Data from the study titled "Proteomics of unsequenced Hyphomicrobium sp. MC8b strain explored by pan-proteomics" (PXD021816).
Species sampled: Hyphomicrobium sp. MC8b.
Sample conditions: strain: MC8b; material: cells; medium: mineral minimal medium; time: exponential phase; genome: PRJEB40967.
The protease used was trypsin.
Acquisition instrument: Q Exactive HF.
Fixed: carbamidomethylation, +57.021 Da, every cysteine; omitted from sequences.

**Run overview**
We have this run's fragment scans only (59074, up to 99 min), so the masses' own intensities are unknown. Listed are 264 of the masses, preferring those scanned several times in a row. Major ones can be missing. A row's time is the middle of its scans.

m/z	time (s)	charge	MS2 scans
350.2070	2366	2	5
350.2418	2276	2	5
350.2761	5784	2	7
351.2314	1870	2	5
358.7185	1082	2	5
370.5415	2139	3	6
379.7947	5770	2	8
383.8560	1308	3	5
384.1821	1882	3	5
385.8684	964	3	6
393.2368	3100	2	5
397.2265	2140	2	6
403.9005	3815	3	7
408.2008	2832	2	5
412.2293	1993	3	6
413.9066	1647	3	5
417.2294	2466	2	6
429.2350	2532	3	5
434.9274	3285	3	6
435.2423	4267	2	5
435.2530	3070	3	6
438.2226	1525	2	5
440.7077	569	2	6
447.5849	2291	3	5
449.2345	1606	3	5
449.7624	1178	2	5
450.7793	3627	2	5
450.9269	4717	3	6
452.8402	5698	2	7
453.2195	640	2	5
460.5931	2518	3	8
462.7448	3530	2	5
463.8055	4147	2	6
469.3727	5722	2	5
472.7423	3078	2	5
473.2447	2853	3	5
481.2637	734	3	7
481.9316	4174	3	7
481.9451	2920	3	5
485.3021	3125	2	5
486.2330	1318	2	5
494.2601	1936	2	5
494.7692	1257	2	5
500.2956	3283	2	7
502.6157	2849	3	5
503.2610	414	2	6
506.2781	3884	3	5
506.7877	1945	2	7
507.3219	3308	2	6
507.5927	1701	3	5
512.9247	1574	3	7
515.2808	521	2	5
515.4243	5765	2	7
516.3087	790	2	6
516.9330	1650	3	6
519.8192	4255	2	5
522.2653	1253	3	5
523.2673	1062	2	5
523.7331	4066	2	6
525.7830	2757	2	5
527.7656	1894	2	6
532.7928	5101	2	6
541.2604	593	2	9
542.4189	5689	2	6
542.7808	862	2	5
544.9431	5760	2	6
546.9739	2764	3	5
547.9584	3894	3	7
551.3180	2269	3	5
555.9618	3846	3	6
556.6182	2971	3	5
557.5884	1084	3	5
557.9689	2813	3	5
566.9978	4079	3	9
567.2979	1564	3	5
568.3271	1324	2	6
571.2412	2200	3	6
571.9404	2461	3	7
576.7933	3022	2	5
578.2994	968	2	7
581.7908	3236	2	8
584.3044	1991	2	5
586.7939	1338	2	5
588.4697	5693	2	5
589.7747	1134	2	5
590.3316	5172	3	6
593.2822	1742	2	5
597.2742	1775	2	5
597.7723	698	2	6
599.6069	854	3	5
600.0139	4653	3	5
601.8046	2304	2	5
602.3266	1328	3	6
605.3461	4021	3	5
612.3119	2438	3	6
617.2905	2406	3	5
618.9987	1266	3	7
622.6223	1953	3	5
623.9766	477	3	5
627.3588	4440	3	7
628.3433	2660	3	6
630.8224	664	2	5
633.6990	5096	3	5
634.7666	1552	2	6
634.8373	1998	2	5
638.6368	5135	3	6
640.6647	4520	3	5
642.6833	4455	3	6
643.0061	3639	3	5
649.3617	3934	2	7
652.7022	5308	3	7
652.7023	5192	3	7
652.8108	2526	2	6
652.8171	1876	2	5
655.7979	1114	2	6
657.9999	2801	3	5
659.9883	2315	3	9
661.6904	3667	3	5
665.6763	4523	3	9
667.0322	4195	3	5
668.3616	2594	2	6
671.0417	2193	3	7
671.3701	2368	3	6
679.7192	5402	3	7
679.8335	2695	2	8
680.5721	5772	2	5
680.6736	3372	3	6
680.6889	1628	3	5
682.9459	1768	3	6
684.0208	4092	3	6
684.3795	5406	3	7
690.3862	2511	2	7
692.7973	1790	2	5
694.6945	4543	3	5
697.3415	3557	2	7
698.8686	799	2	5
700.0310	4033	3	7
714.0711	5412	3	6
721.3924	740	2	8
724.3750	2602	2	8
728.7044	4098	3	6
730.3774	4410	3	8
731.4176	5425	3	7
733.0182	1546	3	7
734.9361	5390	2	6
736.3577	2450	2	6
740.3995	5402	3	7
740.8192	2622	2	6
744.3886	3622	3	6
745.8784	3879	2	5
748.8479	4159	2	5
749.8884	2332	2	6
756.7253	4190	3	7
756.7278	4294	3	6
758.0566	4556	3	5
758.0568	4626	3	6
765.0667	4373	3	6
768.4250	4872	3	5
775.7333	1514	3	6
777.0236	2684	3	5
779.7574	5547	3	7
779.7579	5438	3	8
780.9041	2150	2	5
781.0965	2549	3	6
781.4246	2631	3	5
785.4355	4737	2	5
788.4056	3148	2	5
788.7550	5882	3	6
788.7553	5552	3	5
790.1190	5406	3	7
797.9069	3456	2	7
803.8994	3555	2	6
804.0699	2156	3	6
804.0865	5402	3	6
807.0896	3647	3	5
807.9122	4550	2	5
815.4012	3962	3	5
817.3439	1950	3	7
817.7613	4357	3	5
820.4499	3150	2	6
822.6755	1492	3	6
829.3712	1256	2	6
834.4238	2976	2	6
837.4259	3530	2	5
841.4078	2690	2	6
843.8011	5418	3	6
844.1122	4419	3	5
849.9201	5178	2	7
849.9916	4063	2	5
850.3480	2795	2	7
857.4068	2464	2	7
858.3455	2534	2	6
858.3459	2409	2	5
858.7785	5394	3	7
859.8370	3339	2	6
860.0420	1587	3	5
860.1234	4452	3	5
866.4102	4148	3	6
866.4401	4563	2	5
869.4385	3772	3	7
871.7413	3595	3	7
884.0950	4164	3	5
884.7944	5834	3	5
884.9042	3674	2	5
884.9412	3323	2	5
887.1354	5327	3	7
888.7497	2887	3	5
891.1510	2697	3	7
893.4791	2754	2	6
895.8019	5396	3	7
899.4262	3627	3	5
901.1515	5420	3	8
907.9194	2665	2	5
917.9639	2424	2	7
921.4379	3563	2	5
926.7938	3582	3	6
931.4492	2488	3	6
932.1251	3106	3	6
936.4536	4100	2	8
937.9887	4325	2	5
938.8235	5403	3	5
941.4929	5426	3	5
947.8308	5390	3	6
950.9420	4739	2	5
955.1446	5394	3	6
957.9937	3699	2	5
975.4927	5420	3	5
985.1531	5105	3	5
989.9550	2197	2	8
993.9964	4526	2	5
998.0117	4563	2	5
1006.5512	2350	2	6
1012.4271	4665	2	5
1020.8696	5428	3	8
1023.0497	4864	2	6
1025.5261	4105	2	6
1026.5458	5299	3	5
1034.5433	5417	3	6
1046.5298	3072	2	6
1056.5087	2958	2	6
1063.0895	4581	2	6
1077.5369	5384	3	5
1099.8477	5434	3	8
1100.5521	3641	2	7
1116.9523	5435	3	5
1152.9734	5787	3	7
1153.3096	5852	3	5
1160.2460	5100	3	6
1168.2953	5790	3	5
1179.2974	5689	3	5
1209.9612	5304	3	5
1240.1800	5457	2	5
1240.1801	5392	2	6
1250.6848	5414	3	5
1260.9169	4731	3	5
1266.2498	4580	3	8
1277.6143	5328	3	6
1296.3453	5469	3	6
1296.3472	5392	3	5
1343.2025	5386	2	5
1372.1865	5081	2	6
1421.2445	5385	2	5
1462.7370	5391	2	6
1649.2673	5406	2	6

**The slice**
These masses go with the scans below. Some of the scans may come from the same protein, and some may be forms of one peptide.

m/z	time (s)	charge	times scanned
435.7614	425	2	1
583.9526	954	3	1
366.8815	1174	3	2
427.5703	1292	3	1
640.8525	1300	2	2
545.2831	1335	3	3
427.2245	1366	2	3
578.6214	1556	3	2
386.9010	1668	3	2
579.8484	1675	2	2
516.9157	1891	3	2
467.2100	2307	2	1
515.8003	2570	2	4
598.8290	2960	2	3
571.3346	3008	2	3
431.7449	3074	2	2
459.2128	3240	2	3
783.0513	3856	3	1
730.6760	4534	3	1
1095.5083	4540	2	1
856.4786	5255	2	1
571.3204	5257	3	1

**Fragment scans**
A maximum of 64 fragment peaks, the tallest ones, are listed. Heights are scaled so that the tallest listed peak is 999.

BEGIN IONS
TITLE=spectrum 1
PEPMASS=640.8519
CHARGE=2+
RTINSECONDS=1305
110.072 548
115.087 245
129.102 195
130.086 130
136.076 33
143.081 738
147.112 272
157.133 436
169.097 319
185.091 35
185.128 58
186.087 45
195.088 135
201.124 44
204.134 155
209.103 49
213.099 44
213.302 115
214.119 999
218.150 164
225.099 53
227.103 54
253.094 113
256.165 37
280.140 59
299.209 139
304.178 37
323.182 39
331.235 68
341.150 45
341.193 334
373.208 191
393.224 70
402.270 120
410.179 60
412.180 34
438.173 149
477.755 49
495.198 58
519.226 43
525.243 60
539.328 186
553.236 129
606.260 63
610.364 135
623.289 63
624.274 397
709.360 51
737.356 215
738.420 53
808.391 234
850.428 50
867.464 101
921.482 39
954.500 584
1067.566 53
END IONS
Best candidate: AAAISEQAHALAK
P(correct): 0.99
Marked peaks:
| m/z | ion |
|---|---|
| 110.072 | imm(H) |
| 115.087 | a2 |
| 129.102 | y1-18 |
| 130.086 | y1-17 |
| 143.081 | b2 |
| 147.112 | y1 |
| 157.133 | AI-28 internal |
| 185.128 | AI internal |
| 201.124 | y2-17 |
| 209.103 | AH internal |
| 214.119 | b3 |
| 218.150 | y2 |
| 256.165 | AAI internal |
| 280.140 | AHA internal |
| 331.235 | y3 |
| 393.224 | AHAL internal |
| 402.270 | y4 |
| 477.755 | y9^2 |
| 539.328 | y5 |
| 610.364 | y6 |
| 738.420 | y7 |
| 850.428 | y8-17 |
| 867.464 | y8 |
| 954.500 | y9 |

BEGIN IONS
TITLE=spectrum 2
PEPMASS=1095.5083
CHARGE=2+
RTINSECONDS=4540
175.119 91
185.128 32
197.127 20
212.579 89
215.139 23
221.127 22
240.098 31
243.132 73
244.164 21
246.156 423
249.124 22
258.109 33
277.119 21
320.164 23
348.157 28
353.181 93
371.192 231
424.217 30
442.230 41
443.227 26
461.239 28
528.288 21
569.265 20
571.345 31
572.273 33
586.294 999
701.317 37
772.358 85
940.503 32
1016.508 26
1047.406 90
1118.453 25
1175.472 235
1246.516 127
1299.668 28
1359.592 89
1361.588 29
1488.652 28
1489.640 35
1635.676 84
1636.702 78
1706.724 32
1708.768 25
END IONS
Best candidate: IEQLAFELAGACDADPQDAR
P(correct): 0.99
Marked peaks:
| m/z | ion |
|---|---|
| 175.119 | y1 |
| 185.128 | LA internal |
| 215.139 | a2 |
| 240.098 | EQ-18 internal |
| 243.132 | b2 |
| 246.156 | y2 |
| 249.124 | FE-28 internal |
| 258.109 | EQ internal |
| 277.119 | FE internal |
| 348.157 | AFE internal |
| 353.181 | b3-18 |
| 371.192 | b3 |
| 442.230 | EQLA internal |
| 461.239 | LAFE internal |
| 569.265 | y5-17 |
| 586.294 | y5 |
| 701.317 | y6 |
| 772.358 | y7 |
| 1047.406 | y9 |
| 1118.453 | y10 |
| 1175.472 | y11 |
| 1246.516 | y12 |
| 1359.592 | y13 |
| 1488.652 | y14 |
| 1706.724 | y16 |

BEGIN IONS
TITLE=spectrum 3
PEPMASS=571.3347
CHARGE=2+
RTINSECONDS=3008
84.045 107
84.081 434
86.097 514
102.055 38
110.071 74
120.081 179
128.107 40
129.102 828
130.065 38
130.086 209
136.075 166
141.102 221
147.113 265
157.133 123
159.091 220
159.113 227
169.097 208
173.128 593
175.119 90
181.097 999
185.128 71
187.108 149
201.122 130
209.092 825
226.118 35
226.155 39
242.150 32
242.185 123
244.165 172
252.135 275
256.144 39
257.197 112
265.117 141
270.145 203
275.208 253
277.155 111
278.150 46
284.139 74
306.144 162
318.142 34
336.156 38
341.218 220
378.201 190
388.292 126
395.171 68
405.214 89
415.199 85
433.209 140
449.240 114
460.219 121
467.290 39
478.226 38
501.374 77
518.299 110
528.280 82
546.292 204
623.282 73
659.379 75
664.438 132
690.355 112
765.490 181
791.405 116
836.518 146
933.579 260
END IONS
Best candidate: [Gln->pyro-Glu]-QPPATYLIKK
P(correct): 0.99
Marked peaks:
| m/z | ion |
|---|---|
| 84.045 | a1 |
| 84.081 | imm(K-17) |
| 86.097 | imm(L/I) |
| 129.102 | y1-18 |
| 130.086 | y1-17 |
| 136.075 | imm(Y) |
| 141.102 | PA-28 internal |
| 147.113 | y1 |
| 169.097 | PA internal |
| 181.097 | a2 |
| 209.092 | b2 |
| 242.185 | IK internal |
| 252.135 | PAT-18 internal |
| 257.197 | y2-18 |
| 265.117 | TY internal |
| 270.145 | PAT internal |
| 275.208 | y2 |
| 277.155 | YL internal |
| 278.150 | a3 |
| 306.144 | b3 |
| 318.142 | ATY-18 internal |
| 336.156 | ATY internal |
| 378.201 | TYL internal |
| 388.292 | y3 |
| 433.209 | PATY internal |
| 449.240 | ATYL internal |
| 460.219 | b5-18 |
| 467.290 | y8^2 |
| 478.226 | b5 |
| 501.374 | y4 |
| 546.292 | PATYL internal |
| 623.282 | b6-18 |
| 659.379 | PATYLI internal |
| 664.438 | y5 |
| 765.490 | y6 |
| 836.518 | y7 |
| 933.579 | y8 |

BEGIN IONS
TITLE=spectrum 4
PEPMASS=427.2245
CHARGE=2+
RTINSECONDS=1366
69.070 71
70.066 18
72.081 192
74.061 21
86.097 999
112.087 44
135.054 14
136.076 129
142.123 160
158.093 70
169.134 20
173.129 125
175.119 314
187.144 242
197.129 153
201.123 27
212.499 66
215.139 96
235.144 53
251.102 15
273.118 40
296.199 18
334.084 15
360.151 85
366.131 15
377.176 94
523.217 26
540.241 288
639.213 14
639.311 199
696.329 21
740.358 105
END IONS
Best candidate: ITVYSDR
P(correct): 0.99
Marked peaks:
| m/z | ion |
|---|---|
| 72.081 | imm(V) |
| 74.061 | imm(T) |
| 86.097 | imm(L/I) |
| 112.087 | imm(R-17) |
| 136.076 | imm(Y) |
| 158.093 | y1-17 |
| 173.129 | TV-28 internal |
| 175.119 | y1 |
| 187.144 | a2 |
| 197.129 | b2-18 |
| 201.123 | TV internal |
| 215.139 | b2 |
| 251.102 | YS internal |
| 273.118 | y2-17 |
| 296.199 | b3-18 |
| 360.151 | y3-17 |
| 366.131 | YSD internal |
| 377.176 | y3 |
| 523.217 | y4-17 |
| 540.241 | y4 |
| 639.311 | y5 |
| 740.358 | y6 |

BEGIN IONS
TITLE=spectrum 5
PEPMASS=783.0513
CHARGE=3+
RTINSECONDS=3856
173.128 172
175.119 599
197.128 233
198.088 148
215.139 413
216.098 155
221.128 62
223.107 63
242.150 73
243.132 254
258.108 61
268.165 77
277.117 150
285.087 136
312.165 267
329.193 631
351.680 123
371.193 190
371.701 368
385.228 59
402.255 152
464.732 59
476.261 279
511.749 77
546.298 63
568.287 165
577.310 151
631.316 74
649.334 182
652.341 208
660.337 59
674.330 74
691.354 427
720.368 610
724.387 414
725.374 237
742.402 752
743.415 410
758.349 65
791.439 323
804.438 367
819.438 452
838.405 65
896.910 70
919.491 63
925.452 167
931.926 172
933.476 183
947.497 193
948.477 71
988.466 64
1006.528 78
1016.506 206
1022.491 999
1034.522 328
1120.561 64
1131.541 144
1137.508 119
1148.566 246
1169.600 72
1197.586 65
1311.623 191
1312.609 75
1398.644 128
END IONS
Best candidate: IEQLAFELAGACDADPQDARR at M+1
P(correct): 0.90
Marked peaks:
| m/z | ion |
|---|---|
| 175.119 | y1 |
| 215.139 | a2 |
| 242.150 | LAG internal |
| 243.132 | b2 |
| 371.193 | b3 |
| 371.701 | y6^2 |
| 385.228 | y3-17 |
| 402.255 | y3 |
| 464.732 | y8^2 |
| 568.287 | PQDAR internal |
| 724.387 | y6-18 |
| 725.374 | y6-17 |
| 742.402 | y6 |
| 758.349 | y14^2 |
| 931.926 | y17^2 |
| 988.466 | y18^2 |

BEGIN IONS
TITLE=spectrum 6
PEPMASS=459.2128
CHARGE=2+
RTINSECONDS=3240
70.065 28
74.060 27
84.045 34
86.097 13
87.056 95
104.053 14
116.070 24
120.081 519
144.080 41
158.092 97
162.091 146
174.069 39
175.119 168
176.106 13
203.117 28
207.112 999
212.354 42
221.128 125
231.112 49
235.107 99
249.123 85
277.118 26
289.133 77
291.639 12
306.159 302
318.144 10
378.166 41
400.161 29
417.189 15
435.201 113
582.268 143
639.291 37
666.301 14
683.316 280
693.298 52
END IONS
Best candidate: SFTFEMR
P(correct): 0.99
Marked peaks:
| m/z | ion |
|---|---|
| 74.060 | imm(T) |
| 84.045 | imm(E-18) |
| 104.053 | imm(M) |
| 120.081 | imm(F) |
| 158.092 | y1-17 |
| 175.119 | y1 |
| 207.112 | a2 |
| 221.128 | FT-28 internal |
| 231.112 | FT-18 internal |
| 235.107 | b2 |
| 249.123 | FT internal |
| 277.118 | FE internal |
| 289.133 | y2-17 |
| 291.639 | y4^2 |
| 306.159 | y2 |
| 318.144 | b3-18 |
| 378.166 | TFE internal |
| 417.189 | y3-18 |
| 435.201 | y3 |
| 582.268 | y4 |
| 683.316 | y5 |

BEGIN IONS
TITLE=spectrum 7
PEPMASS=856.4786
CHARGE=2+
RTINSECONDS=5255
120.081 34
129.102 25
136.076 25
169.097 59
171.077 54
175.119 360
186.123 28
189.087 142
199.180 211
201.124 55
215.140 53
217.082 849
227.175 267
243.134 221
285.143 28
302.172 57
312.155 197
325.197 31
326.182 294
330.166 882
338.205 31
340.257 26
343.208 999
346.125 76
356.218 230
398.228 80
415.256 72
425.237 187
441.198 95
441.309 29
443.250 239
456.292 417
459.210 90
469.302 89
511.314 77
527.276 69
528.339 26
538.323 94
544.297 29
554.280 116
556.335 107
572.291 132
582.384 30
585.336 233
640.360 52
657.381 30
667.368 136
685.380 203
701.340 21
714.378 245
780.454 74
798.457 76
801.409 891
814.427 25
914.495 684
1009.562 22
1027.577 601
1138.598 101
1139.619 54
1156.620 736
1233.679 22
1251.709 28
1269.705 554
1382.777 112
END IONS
Best candidate: SELLLELLSEEIPAR
P(correct): 0.99
Marked peaks:
| m/z | ion |
|---|---|
| 169.097 | PA internal |
| 175.119 | y1 |
| 189.087 | a2 |
| 199.180 | LL-28 internal |
| 201.124 | LS internal |
| 215.140 | EL-28 internal |
| 217.082 | b2 |
| 227.175 | LL internal |
| 243.134 | EL internal |
| 302.172 | a3 |
| 312.155 | b3-18 |
| 325.197 | y3-18 |
| 326.182 | y3-17 |
| 330.166 | b3 |
| 338.205 | ELL-18 internal |
| 340.257 | LLL internal |
| 343.208 | y3 |
| 346.125 | SEE internal |
| 356.218 | ELL internal |
| 415.256 | a4 |
| 425.237 | b4-18 |
| 443.250 | b4 |
| 456.292 | y4 |
| 459.210 | LSEE internal |
| 469.302 | ELLL internal |
| 528.339 | a5 |
| 538.323 | b5-18 |
| 556.335 | b5 |
| 585.336 | y5 |
| 657.381 | a6 |
| 667.368 | b6-18 |
| 685.380 | b6 |
| 714.378 | y6 |
| 780.454 | b7-18 |
| 798.457 | b7 |
| 801.409 | y7 |
| 914.495 | y8 |
| 1009.562 | y9-18 |
| 1027.577 | y9 |
| 1156.620 | y10 |
| 1269.705 | y11 |
| 1382.777 | y12 |

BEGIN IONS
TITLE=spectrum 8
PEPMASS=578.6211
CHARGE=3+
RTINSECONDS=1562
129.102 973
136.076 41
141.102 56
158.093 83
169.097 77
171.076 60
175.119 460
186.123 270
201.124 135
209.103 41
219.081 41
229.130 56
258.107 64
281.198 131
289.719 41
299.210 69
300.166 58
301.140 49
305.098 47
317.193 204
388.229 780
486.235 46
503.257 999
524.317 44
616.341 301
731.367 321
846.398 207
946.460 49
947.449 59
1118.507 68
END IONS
Best candidate: GKLKDMNTDDLDAAAR
P(correct): 0.50
Next best: GKLKDMNTDDIDAAAR 0.50
These differ only by I and L, which have the same mass.
Marked peaks under the best match:
| m/z | ion |
|---|---|
| 141.102 | b3-18^2 |
| 158.093 | y1-17 |
| 169.097 | b2-17 |
| 175.119 | y1 |
| 186.123 | b2 |
| 229.130 | y2-17 |
| 258.107 | DAA internal |
| 281.198 | b3-18 |
| 299.210 | b3 |
| 300.166 | y3-17 |
| 317.193 | y3 |
| 388.229 | y4 |
| 486.235 | y5-17 |
| 503.257 | y5 |
| 524.317 | b5-18 |
| 616.341 | y6 |
| 731.367 | y7 |
| 846.398 | y8 |
| 947.449 | y9 |
| 1118.507 | b10 |

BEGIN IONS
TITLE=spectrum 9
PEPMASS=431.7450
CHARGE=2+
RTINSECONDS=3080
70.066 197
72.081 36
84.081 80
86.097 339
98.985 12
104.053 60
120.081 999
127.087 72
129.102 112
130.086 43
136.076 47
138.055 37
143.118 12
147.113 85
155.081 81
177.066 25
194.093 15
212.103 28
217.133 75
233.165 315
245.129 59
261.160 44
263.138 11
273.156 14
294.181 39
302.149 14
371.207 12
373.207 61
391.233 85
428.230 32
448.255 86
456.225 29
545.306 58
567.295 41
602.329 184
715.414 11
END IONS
Best candidate: FLGPGPFK
P(correct): 0.99
Marked peaks:
| m/z | ion |
|---|---|
| 70.066 | imm(P) |
| 84.081 | imm(K-17) |
| 86.097 | imm(L/I) |
| 120.081 | imm(F) |
| 127.087 | GP-28 internal |
| 129.102 | y1-18 |
| 130.086 | y1-17 |
| 147.113 | y1 |
| 155.081 | GP internal |
| 212.103 | GPG internal |
| 217.133 | PF-28 internal |
| 233.165 | a2 |
| 245.129 | PF internal |
| 261.160 | b2 |
| 273.156 | y5^2 |
| 294.181 | y2 |
| 302.149 | GPF internal |
| 391.233 | y3 |
| 448.255 | y4 |
| 545.306 | y5 |
| 602.329 | y6 |
| 715.414 | y7 |

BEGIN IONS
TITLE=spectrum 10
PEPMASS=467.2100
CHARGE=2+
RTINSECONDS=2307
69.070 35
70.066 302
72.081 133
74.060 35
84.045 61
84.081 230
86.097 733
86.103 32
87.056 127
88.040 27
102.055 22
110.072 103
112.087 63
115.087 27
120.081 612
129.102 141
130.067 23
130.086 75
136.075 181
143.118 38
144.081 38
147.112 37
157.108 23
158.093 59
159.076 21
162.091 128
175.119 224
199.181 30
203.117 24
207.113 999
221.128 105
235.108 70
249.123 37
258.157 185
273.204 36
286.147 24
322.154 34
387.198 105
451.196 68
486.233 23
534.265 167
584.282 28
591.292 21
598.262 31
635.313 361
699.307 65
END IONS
Against scan 6, this peptide measures about 15.99 Da heavier. Shared peaks include that scan's b2 and y1. Moved by the same mass: that scan's y2 to 322.154, y3 to 451.196, y4 to 598.262, y5 to 699.307.
Best candidate: SFTFEM[Oxidation]R
P(correct): 0.99
Marked peaks:
| m/z | ion |
|---|---|
| 74.060 | imm(T) |
| 84.045 | imm(E-18) |
| 102.055 | imm(E) |
| 112.087 | imm(R-17) |
| 120.081 | imm(F) |
| 157.108 | y1-18 |
| 158.093 | y1-17 |
| 175.119 | y1 |
| 207.113 | a2 |
| 235.108 | b2 |
| 258.157 | y2-64 |
| 322.154 | y2 |
| 387.198 | y3-64 |
| 451.196 | y3 |
| 534.265 | y4-64 |
| 598.262 | y4 |
| 635.313 | y5-64 |
| 699.307 | y5 |

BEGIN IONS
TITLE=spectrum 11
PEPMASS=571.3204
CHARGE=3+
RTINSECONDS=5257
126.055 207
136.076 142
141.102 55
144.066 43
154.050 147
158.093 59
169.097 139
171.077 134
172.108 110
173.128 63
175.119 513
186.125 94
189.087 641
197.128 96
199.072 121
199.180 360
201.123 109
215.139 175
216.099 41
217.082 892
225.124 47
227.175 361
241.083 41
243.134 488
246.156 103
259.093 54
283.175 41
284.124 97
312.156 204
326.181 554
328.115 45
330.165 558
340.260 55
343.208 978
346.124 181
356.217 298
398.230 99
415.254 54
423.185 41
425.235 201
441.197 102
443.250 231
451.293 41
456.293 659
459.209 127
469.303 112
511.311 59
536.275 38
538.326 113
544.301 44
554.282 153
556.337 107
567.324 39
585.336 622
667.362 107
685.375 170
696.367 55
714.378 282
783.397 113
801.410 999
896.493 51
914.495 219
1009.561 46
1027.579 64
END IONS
Same neutral mass as scan 7, at another charge and at about the same time. Shared peaks include scan 7's y1, y3, y4, y5, y6, y7, y8 and y9.
Best candidate: SELLLELLSEEIPAR
P(correct): 0.99
Marked peaks:
| m/z | ion |
|---|---|
| 141.102 | PA-28 internal |
| 158.093 | y1-17 |
| 169.097 | PA internal |
| 172.108 | y3^2 |
| 173.128 | LS-28 internal |
| 175.119 | y1 |
| 189.087 | a2 |
| 199.072 | b2-18 |
| 199.180 | LL-28 internal |
| 201.123 | LS internal |
| 215.139 | EL-28 internal |
| 217.082 | b2 |
| 225.124 | EL-18 internal |
| 227.175 | LL internal |
| 241.083 | EE-18 internal |
| 243.134 | EL internal |
| 246.156 | y2 |
| 259.093 | EE internal |
| 312.156 | b3-18 |
| 326.181 | y3-17 |
| 328.115 | SEE-18 internal |
| 330.165 | b3 |
| 340.260 | LLL internal |
| 343.208 | y3 |
| 346.124 | SEE internal |
| 356.217 | ELL internal |
| 415.254 | a4 |
| 425.235 | b4-18 |
| 443.250 | b4 |
| 456.293 | y4 |
| 459.209 | LSEE internal |
| 469.303 | ELLL internal |
| 538.326 | b5-18 |
| 556.337 | b5 |
| 567.324 | y5-18 |
| 585.336 | y5 |
| 667.362 | b6-18 |
| 685.375 | b6 |
| 696.367 | y6-18 |
| 714.378 | y6 |
| 783.397 | y7-18 |
| 801.410 | y7 |
| 914.495 | y8 |
| 1009.561 | y9-18 |
| 1027.579 | y9 |

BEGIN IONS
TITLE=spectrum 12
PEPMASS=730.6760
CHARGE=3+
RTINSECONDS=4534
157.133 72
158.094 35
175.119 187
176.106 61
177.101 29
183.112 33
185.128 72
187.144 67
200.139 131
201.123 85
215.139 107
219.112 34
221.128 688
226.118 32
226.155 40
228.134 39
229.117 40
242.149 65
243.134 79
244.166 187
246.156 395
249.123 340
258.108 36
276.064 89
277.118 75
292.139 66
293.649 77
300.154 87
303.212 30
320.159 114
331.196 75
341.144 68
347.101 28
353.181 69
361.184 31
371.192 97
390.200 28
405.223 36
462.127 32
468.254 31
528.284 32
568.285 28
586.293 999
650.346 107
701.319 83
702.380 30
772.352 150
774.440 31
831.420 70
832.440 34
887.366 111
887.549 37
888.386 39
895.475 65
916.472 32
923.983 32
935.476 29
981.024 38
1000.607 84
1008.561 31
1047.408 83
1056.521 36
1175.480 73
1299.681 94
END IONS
Same neutral mass as scan 2, in a different charge state and at about the same time. The peaks in common include that scan's b3, y1, y2, y5, y6, y7, y9 and y11.
Best candidate: IEQLAFELAGACDADPQDAR
P(correct): 0.99
Marked peaks:
| m/z | ion |
|---|---|
| 157.133 | LA-28 internal |
| 158.094 | y1-17 |
| 175.119 | y1 |
| 185.128 | LA internal |
| 215.139 | a2 |
| 219.112 | AF internal |
| 226.118 | PQ internal |
| 242.149 | QL internal |
| 243.134 | b2 |
| 246.156 | y2 |
| 249.123 | FE-28 internal |
| 258.108 | EQ internal |
| 276.064 | CD internal |
| 277.118 | FE internal |
| 293.649 | y5^2 |
| 341.144 | DPQ internal |
| 347.101 | ACD internal |
| 353.181 | b3-18 |
| 361.184 | y3 |
| 371.192 | b3 |
| 390.200 | FEL internal |
| 462.127 | CDAD internal |
| 568.285 | y5-18 |
| 586.293 | y5 |
| 701.319 | y6 |
| 702.380 | b6 |
| 772.352 | y7 |
| 831.420 | b7 |
| 1047.408 | y9 |
| 1175.480 | y11 |

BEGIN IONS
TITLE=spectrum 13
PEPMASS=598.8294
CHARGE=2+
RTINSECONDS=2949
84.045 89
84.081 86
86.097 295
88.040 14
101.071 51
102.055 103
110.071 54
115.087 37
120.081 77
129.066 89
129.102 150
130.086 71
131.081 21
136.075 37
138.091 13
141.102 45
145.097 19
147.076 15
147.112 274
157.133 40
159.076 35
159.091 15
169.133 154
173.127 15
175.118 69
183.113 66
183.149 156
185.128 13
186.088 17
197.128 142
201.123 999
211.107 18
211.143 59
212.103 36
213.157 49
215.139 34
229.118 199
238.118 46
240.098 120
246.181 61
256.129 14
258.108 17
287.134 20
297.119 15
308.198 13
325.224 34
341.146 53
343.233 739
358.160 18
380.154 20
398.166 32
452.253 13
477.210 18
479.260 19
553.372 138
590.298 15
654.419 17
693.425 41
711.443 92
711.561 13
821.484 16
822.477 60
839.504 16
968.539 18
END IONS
Best candidate: DLEQGTPIPVK
P(correct): 0.99
Marked peaks:
| m/z | ion |
|---|---|
| 84.045 | imm(E-18) |
| 84.081 | imm(K-17) |
| 86.097 | imm(L/I) |
| 88.040 | a1 |
| 101.071 | imm(Q) |
| 102.055 | imm(E) |
| 129.102 | y1-18 |
| 130.086 | y1-17 |
| 131.081 | GT-28 internal |
| 147.112 | y1 |
| 159.076 | GT internal |
| 169.133 | PV-28 internal |
| 183.149 | PI-28 internal |
| 186.088 | QG internal |
| 197.128 | PV internal |
| 201.123 | a2 |
| 211.107 | b2-18 |
| 211.143 | PI internal |
| 229.118 | b2 |
| 238.118 | GTP-18 internal |
| 240.098 | EQ-18 internal |
| 246.181 | y2 |
| 256.129 | GTP internal |
| 258.108 | EQ internal |
| 287.134 | QGT internal |
| 308.198 | PIP internal |
| 325.224 | y3-18 |
| 343.233 | y3 |
| 358.160 | b3 |
| 553.372 | y5 |
| 654.419 | y6 |
| 693.425 | y7-18 |
| 711.443 | y7 |
| 821.484 | y8-18 |
| 822.477 | y8-17 |
| 839.504 | y8 |
| 968.539 | y9 |

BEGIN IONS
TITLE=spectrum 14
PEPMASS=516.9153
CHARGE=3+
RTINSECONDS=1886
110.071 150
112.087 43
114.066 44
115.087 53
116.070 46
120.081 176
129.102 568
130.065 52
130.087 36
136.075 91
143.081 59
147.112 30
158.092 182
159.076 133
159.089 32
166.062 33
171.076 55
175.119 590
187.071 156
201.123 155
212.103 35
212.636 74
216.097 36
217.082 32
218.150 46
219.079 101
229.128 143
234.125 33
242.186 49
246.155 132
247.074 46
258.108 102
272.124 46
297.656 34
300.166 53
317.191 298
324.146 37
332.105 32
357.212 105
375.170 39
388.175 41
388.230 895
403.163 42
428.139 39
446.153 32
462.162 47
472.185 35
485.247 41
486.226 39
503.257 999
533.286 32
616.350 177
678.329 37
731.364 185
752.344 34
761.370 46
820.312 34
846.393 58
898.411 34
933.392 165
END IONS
Best candidate: LKDMNTDDLDAAAR
P(correct): 0.50
Next best: LKDMNTDDIDAAAR 0.50
These differ only by I and L, which have the same mass.
Marked peaks under the best match:
| m/z | ion |
|---|---|
| 112.087 | imm(R-17) |
| 115.087 | AA-28 internal |
| 143.081 | AA internal |
| 158.092 | y1-17 |
| 159.076 | DA-28 internal |
| 175.119 | y1 |
| 187.071 | DA internal |
| 216.097 | NT internal |
| 217.082 | TD internal |
| 219.079 | DM-28 internal |
| 229.128 | y2-17 |
| 242.186 | b2 |
| 246.155 | y2 |
| 247.074 | DM internal |
| 258.108 | DAA internal |
| 300.166 | y3-17 |
| 317.191 | y3 |
| 332.105 | TDD internal |
| 357.212 | b3 |
| 375.170 | KDM internal |
| 388.230 | y4 |
| 446.153 | NTDD internal |
| 462.162 | DMNT internal |
| 485.247 | y5-18 |
| 486.226 | y5-17 |
| 503.257 | y5 |
| 616.350 | y6 |
| 731.364 | y7 |
| 846.393 | y8 |
| 933.392 | b8 |

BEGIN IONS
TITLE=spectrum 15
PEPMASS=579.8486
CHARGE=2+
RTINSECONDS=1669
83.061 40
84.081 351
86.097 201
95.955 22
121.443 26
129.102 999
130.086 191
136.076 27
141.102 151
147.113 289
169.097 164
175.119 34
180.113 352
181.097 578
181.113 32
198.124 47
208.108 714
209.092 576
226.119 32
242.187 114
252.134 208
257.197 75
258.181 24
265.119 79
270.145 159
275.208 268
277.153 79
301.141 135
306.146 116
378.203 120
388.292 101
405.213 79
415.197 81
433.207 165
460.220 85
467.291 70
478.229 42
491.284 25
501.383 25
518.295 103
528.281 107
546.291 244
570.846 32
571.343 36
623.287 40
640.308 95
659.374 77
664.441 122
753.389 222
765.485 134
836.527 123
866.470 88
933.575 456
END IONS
Against scan 3, this peptide measures about 17.03 Da heavier. Shared peaks include scan 3's y2, y3, y4, y5, y6, y7, y8 and y8^2. Moved by the same mass: that scan's b2 to 226.119.
Best candidate: QPPATYLIKK
P(correct): 0.99
Marked peaks:
| m/z | ion |
|---|---|
| 84.081 | imm(K-17) |
| 86.097 | imm(L/I) |
| 129.102 | y1-18 |
| 130.086 | y1-17 |
| 136.076 | imm(Y) |
| 141.102 | PA-28 internal |
| 147.113 | y1 |
| 169.097 | PA internal |
| 198.124 | a2 |
| 208.108 | b2-18 |
| 209.092 | b2-17 |
| 226.119 | b2 |
| 242.187 | IK internal |
| 252.134 | PAT-18 internal |
| 257.197 | y2-18 |
| 258.181 | y2-17 |
| 265.119 | TY internal |
| 270.145 | PAT internal |
| 275.208 | y2 |
| 277.153 | YL internal |
| 306.146 | b3-17 |
| 378.203 | TYL internal |
| 388.292 | y3 |
| 433.207 | PATY internal |
| 467.291 | y8^2 |
| 478.229 | b5-17 |
| 491.284 | TYLI internal |
| 501.383 | y4 |
| 546.291 | PATYL internal |
| 570.846 | precursor-18^2 |
| 571.343 | precursor-17^2 |
| 640.308 | b6-18 |
| 659.374 | PATYLI internal |
| 664.441 | y5 |
| 753.389 | b7-18 |
| 765.485 | y6 |
| 836.527 | y7 |
| 866.470 | b8-18 |
| 933.575 | y8 |

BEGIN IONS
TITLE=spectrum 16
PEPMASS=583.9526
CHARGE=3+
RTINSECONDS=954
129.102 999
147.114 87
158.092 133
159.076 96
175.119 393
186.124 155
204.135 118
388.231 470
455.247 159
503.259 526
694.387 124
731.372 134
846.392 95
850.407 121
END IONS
Best candidate: GKLKDM[Oxidation]NTDDLDAAAR
P(correct): 0.45
Next best: GKLKDM[Oxidation]NTDDIDAAAR 0.45
These differ only by I and L, which have the same mass.
Marked peaks under the best match:
| m/z | ion |
|---|---|
| 158.092 | y1-17 |
| 175.119 | y1 |
| 186.124 | b2 |
| 388.231 | y4 |
| 503.259 | y5 |
| 731.372 | y7 |
| 846.392 | y8 |

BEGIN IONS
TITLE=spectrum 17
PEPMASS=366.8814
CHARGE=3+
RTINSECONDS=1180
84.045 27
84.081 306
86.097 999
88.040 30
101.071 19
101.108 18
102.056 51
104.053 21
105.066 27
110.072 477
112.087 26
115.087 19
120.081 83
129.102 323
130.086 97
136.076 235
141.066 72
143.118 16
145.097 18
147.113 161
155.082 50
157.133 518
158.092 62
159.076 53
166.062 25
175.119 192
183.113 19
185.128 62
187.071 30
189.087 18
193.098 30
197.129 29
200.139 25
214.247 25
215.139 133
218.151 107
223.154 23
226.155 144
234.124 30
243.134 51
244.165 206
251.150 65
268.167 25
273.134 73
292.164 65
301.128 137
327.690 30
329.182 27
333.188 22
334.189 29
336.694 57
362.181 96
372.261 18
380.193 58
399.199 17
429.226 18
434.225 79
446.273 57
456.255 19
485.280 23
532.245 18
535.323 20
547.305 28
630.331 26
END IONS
Best candidate: AIELHYKPK
P(correct): 0.50
Next best: ALELHYKPK 0.50
These differ only by I and L, which have the same mass.
Marked peaks under the best match:
| m/z | ion |
|---|---|
| 84.045 | imm(E-18) |
| 84.081 | imm(K-17) |
| 86.097 | imm(L/I) |
| 101.108 | imm(K) |
| 102.056 | imm(E) |
| 110.072 | imm(H) |
| 129.102 | y1-18 |
| 130.086 | y1-17 |
| 136.076 | imm(Y) |
| 147.113 | y1 |
| 157.133 | a2 |
| 185.128 | b2 |
| 215.139 | IE-28 internal |
| 223.154 | LH-28 internal |
| 226.155 | y2-18 |
| 243.134 | IE internal |
| 244.165 | y2 |
| 251.150 | LH internal |
| 268.167 | y4^2 |
| 273.134 | HY-28 internal |
| 292.164 | YK internal |
| 301.128 | HY internal |
| 336.694 | y5^2 |
| 362.181 | ELH-18 internal |
| 372.261 | y3 |
| 380.193 | ELH internal |
| 429.226 | HYK internal |
| 535.323 | y4 |

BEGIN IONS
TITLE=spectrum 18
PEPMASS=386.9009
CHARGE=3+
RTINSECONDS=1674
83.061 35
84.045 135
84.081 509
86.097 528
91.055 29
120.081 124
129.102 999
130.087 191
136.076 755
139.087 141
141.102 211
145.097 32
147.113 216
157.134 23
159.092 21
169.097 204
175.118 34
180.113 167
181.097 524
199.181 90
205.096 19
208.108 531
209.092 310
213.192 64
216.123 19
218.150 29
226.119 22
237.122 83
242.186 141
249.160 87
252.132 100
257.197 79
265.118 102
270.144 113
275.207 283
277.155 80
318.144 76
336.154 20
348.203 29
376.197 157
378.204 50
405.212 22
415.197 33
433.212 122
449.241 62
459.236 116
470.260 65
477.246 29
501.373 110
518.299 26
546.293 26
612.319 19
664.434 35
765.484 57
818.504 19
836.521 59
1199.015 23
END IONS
Same neutral mass as scan 15, at another charge and at about the same time. Shared peaks include scan 15's b2, y1, y2, y4, y5, y6 and y7.
Best candidate: QPPATYLIKK
P(correct): 0.99
Marked peaks:
| m/z | ion |
|---|---|
| 84.045 | imm(Q-17) |
| 84.081 | imm(K-17) |
| 86.097 | imm(L/I) |
| 129.102 | y1-18 |
| 130.087 | y1-17 |
| 136.076 | imm(Y) |
| 141.102 | PA-28 internal |
| 147.113 | y1 |
| 169.097 | PA internal |
| 208.108 | b2-18 |
| 209.092 | b2-17 |
| 226.119 | b2 |
| 237.122 | TY-28 internal |
| 242.186 | IK internal |
| 249.160 | YL-28 internal |
| 252.132 | PAT-18 internal |
| 257.197 | y2-18 |
| 265.118 | TY internal |
| 270.144 | PAT internal |
| 275.207 | y2 |
| 277.155 | YL internal |
| 318.144 | ATY-18 internal |
| 336.154 | ATY internal |
| 376.197 | b4-18 |
| 449.241 | ATYL internal |
| 477.246 | b5-18 |
| 501.373 | y4 |
| 546.293 | PATYL internal |
| 664.434 | y5 |
| 765.484 | y6 |
| 818.504 | y7-18 |
| 836.521 | y7 |

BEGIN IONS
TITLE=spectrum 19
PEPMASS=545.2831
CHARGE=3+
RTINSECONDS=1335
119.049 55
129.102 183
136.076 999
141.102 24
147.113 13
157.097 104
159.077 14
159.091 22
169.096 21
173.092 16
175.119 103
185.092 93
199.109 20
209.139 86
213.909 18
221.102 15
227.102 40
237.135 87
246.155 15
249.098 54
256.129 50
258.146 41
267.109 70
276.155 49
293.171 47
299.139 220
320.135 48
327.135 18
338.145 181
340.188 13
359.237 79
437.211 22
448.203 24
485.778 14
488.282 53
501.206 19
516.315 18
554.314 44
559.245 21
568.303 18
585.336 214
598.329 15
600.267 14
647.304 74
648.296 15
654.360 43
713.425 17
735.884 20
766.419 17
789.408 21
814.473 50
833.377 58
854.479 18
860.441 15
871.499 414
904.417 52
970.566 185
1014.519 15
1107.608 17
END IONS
Best candidate: YYAEHVGTKPEIAR
P(correct): 0.99
Marked peaks:
| m/z | ion |
|---|---|
| 129.102 | VG-28 internal |
| 136.076 | imm(Y) |
| 157.097 | VG internal |
| 159.077 | GT internal |
| 175.119 | y1 |
| 199.109 | PE-28 internal |
| 209.139 | HV-28 internal |
| 227.102 | PE internal |
| 237.135 | HV internal |
| 246.155 | y2 |
| 249.098 | EH-18 internal |
| 258.146 | VGT internal |
| 267.109 | EH internal |
| 293.171 | y5^2 |
| 299.139 | a2 |
| 320.135 | AEH-18 internal |
| 327.135 | b2 |
| 338.145 | AEH internal |
| 340.188 | PEI internal |
| 359.237 | y3 |
| 437.211 | AEHV internal |
| 485.778 | y9^2 |
| 488.282 | y4 |
| 501.206 | YAEH internal |
| 554.314 | y10^2 |
| 568.303 | y5-17 |
| 585.336 | y5 |
| 654.360 | y12^2 |
| 713.425 | y6 |
| 735.884 | y13^2 |
| 814.473 | y7 |
| 854.479 | y8-17 |
| 871.499 | y8 |
| 970.566 | y9 |
| 1107.608 | y10 |

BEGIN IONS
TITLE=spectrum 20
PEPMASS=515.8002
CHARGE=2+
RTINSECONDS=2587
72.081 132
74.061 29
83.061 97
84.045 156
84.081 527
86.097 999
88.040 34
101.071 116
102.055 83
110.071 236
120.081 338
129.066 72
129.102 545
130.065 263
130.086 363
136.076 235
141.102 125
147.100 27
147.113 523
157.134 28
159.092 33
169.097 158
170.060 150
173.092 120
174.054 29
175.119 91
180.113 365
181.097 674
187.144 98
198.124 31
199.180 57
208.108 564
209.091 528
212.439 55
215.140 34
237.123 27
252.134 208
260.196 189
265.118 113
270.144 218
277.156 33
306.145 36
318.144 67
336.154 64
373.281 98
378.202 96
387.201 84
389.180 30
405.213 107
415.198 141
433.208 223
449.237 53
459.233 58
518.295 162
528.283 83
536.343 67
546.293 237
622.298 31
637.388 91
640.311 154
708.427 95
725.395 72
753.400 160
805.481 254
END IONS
Relative to scan 18, this peptide measures about 128.10 Da lighter. Shared peaks include scan 18's y1. Moved by the same mass: scan 18's y4 to 373.281 (y3 here), y5 to 536.343 (y4 here), y6 to 637.388 (y5 here), y7 to 708.427 (y6 here).
Best candidate: QPPATYLIK
P(correct): 0.99
Marked peaks:
| m/z | ion |
|---|---|
| 74.061 | imm(T) |
| 84.045 | imm(Q-17) |
| 84.081 | imm(K-17) |
| 86.097 | imm(L/I) |
| 101.071 | a1 |
| 129.102 | y1-18 |
| 130.086 | y1-17 |
| 136.076 | imm(Y) |
| 141.102 | PA-28 internal |
| 147.113 | y1 |
| 169.097 | PA internal |
| 173.092 | AT internal |
| 198.124 | a2 |
| 208.108 | b2-18 |
| 209.091 | b2-17 |
| 237.123 | TY-28 internal |
| 252.134 | PAT-18 internal |
| 260.196 | y2 |
| 265.118 | TY internal |
| 270.144 | PAT internal |
| 277.156 | YL internal |
| 306.145 | b3-17 |
| 318.144 | ATY-18 internal |
| 336.154 | ATY internal |
| 373.281 | y3 |
| 378.202 | TYL internal |
| 433.208 | PATY internal |
| 449.237 | ATYL internal |
| 536.343 | y4 |
| 546.293 | PATYL internal |
| 637.388 | y5 |
| 640.311 | b6-18 |
| 708.427 | y6 |
| 805.481 | y7 |

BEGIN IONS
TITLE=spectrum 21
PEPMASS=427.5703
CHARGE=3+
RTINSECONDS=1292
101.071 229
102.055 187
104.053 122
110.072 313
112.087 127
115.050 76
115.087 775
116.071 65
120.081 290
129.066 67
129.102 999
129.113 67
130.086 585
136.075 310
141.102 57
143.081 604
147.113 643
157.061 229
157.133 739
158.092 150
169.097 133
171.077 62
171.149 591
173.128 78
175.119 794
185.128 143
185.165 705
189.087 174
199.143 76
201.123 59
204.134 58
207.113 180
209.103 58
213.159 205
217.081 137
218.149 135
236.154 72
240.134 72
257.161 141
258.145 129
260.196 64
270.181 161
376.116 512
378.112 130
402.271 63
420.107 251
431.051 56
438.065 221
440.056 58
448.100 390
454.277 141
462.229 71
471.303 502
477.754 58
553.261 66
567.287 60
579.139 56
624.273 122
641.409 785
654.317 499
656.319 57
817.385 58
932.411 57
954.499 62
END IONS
The same neutral mass as scan 1, at another charge and at about the same time. Recurring here: scan 1's b2, y1, y2, y4, y9 and y9^2.
Best candidate: AAAISEQAHALAK
P(correct): 0.90
Marked peaks:
| m/z | ion |
|---|---|
| 101.071 | imm(Q) |
| 102.055 | imm(E) |
| 110.072 | imm(H) |
| 115.087 | a2 |
| 129.102 | y1-18 |
| 130.086 | y1-17 |
| 143.081 | b2 |
| 147.113 | y1 |
| 201.123 | y2-17 |
| 218.149 | y2 |
| 402.271 | y4 |
| 477.754 | y9^2 |
| 954.499 | y9 |

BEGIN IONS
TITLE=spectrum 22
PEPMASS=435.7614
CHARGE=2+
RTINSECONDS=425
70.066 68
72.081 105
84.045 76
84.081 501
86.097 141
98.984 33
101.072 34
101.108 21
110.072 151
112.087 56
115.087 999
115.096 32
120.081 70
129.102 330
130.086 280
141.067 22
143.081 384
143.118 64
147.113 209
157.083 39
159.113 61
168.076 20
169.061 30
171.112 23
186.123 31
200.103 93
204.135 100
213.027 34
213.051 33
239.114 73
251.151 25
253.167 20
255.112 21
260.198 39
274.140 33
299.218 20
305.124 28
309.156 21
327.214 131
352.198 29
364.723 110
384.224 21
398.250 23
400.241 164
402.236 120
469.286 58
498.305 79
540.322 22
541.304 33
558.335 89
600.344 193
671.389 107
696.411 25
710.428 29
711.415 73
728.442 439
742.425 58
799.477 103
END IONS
Best candidate: AAGLRPTGK
P(correct): 0.99
Marked peaks:
| m/z | ion |
|---|---|
| 70.066 | imm(P) |
| 84.081 | imm(K-17) |
| 86.097 | imm(L/I) |
| 101.108 | imm(K) |
| 112.087 | imm(R-17) |
| 115.087 | a2 |
| 129.102 | y1-18 |
| 130.086 | y1-17 |
| 143.081 | b2 |
| 143.118 | GL-28 internal |
| 147.113 | y1 |
| 171.112 | GL internal |
| 186.123 | y2-18 |
| 200.103 | b3 |
| 204.135 | y2 |
| 327.214 | GLR internal |
| 364.723 | y7^2 |
| 384.224 | y4-18 |
| 398.250 | AGLR internal |
| 400.241 | y8^2 |
| 402.236 | y4 |
| 469.286 | b5 |
| 540.322 | y5-18 |
| 541.304 | y5-17 |
| 558.335 | y5 |
| 710.428 | y7-18 |
| 711.415 | y7-17 |
| 728.442 | y7 |
| 799.477 | y8 |

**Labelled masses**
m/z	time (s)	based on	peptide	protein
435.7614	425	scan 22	AAGLRPTGK	rplK
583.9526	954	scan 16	GKLKDM[Oxidation]NTDDLDAAAR (I or L uncertain)	rplK
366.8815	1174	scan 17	AIELHYKPK (I or L uncertain)	glyS
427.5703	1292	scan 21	AAAISEQAHALAK	a variant or close relative of glyS
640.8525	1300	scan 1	AAAISEQAHALAK	a variant or close relative of glyS
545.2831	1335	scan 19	YYAEHVGTKPEIAR	glyS
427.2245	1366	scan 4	ITVYSDR	rplK
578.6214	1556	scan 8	GKLKDMNTDDLDAAAR (I or L uncertain)	rplK
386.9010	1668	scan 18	QPPATYLIKK	rplK
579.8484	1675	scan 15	QPPATYLIKK	rplK
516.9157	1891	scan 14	LKDMNTDDLDAAAR (I or L uncertain)	rplK
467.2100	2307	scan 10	SFTFEM[Oxidation]R	rplK
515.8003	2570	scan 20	QPPATYLIK	rplK
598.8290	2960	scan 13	DLEQGTPIPVK	rplK
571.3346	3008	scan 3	[Gln->pyro-Glu]-QPPATYLIKK	rplK
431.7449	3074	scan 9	FLGPGPFK	glyS
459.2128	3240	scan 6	SFTFEMR	rplK
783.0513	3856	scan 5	IEQLAFELAGACDADPQDARR at M+1	glyS
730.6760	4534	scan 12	IEQLAFELAGACDADPQDAR	glyS
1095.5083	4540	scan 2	IEQLAFELAGACDADPQDAR	glyS
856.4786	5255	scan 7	SELLLELLSEEIPAR	glyS
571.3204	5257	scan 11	SELLLELLSEEIPAR	glyS

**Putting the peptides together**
- Scans 1, 2, 5, 7, 9, 11, 12, 17, 19 and 21: 7 peptides of Glycine--tRNA ligase beta subunit (glyS, A0A1I7NQ94, Hyphomicrobium facile) or of its close relatives.
- Scans 3, 4, 6, 8, 10, 13, 14, 15, 16, 18, 20 and 22: 8 peptides of Large ribosomal subunit protein uL11 (rplK, A0A1I7NCY0, Hyphomicrobium facile). These scans cover residues 48-91 and 118-133 of its 148 residues.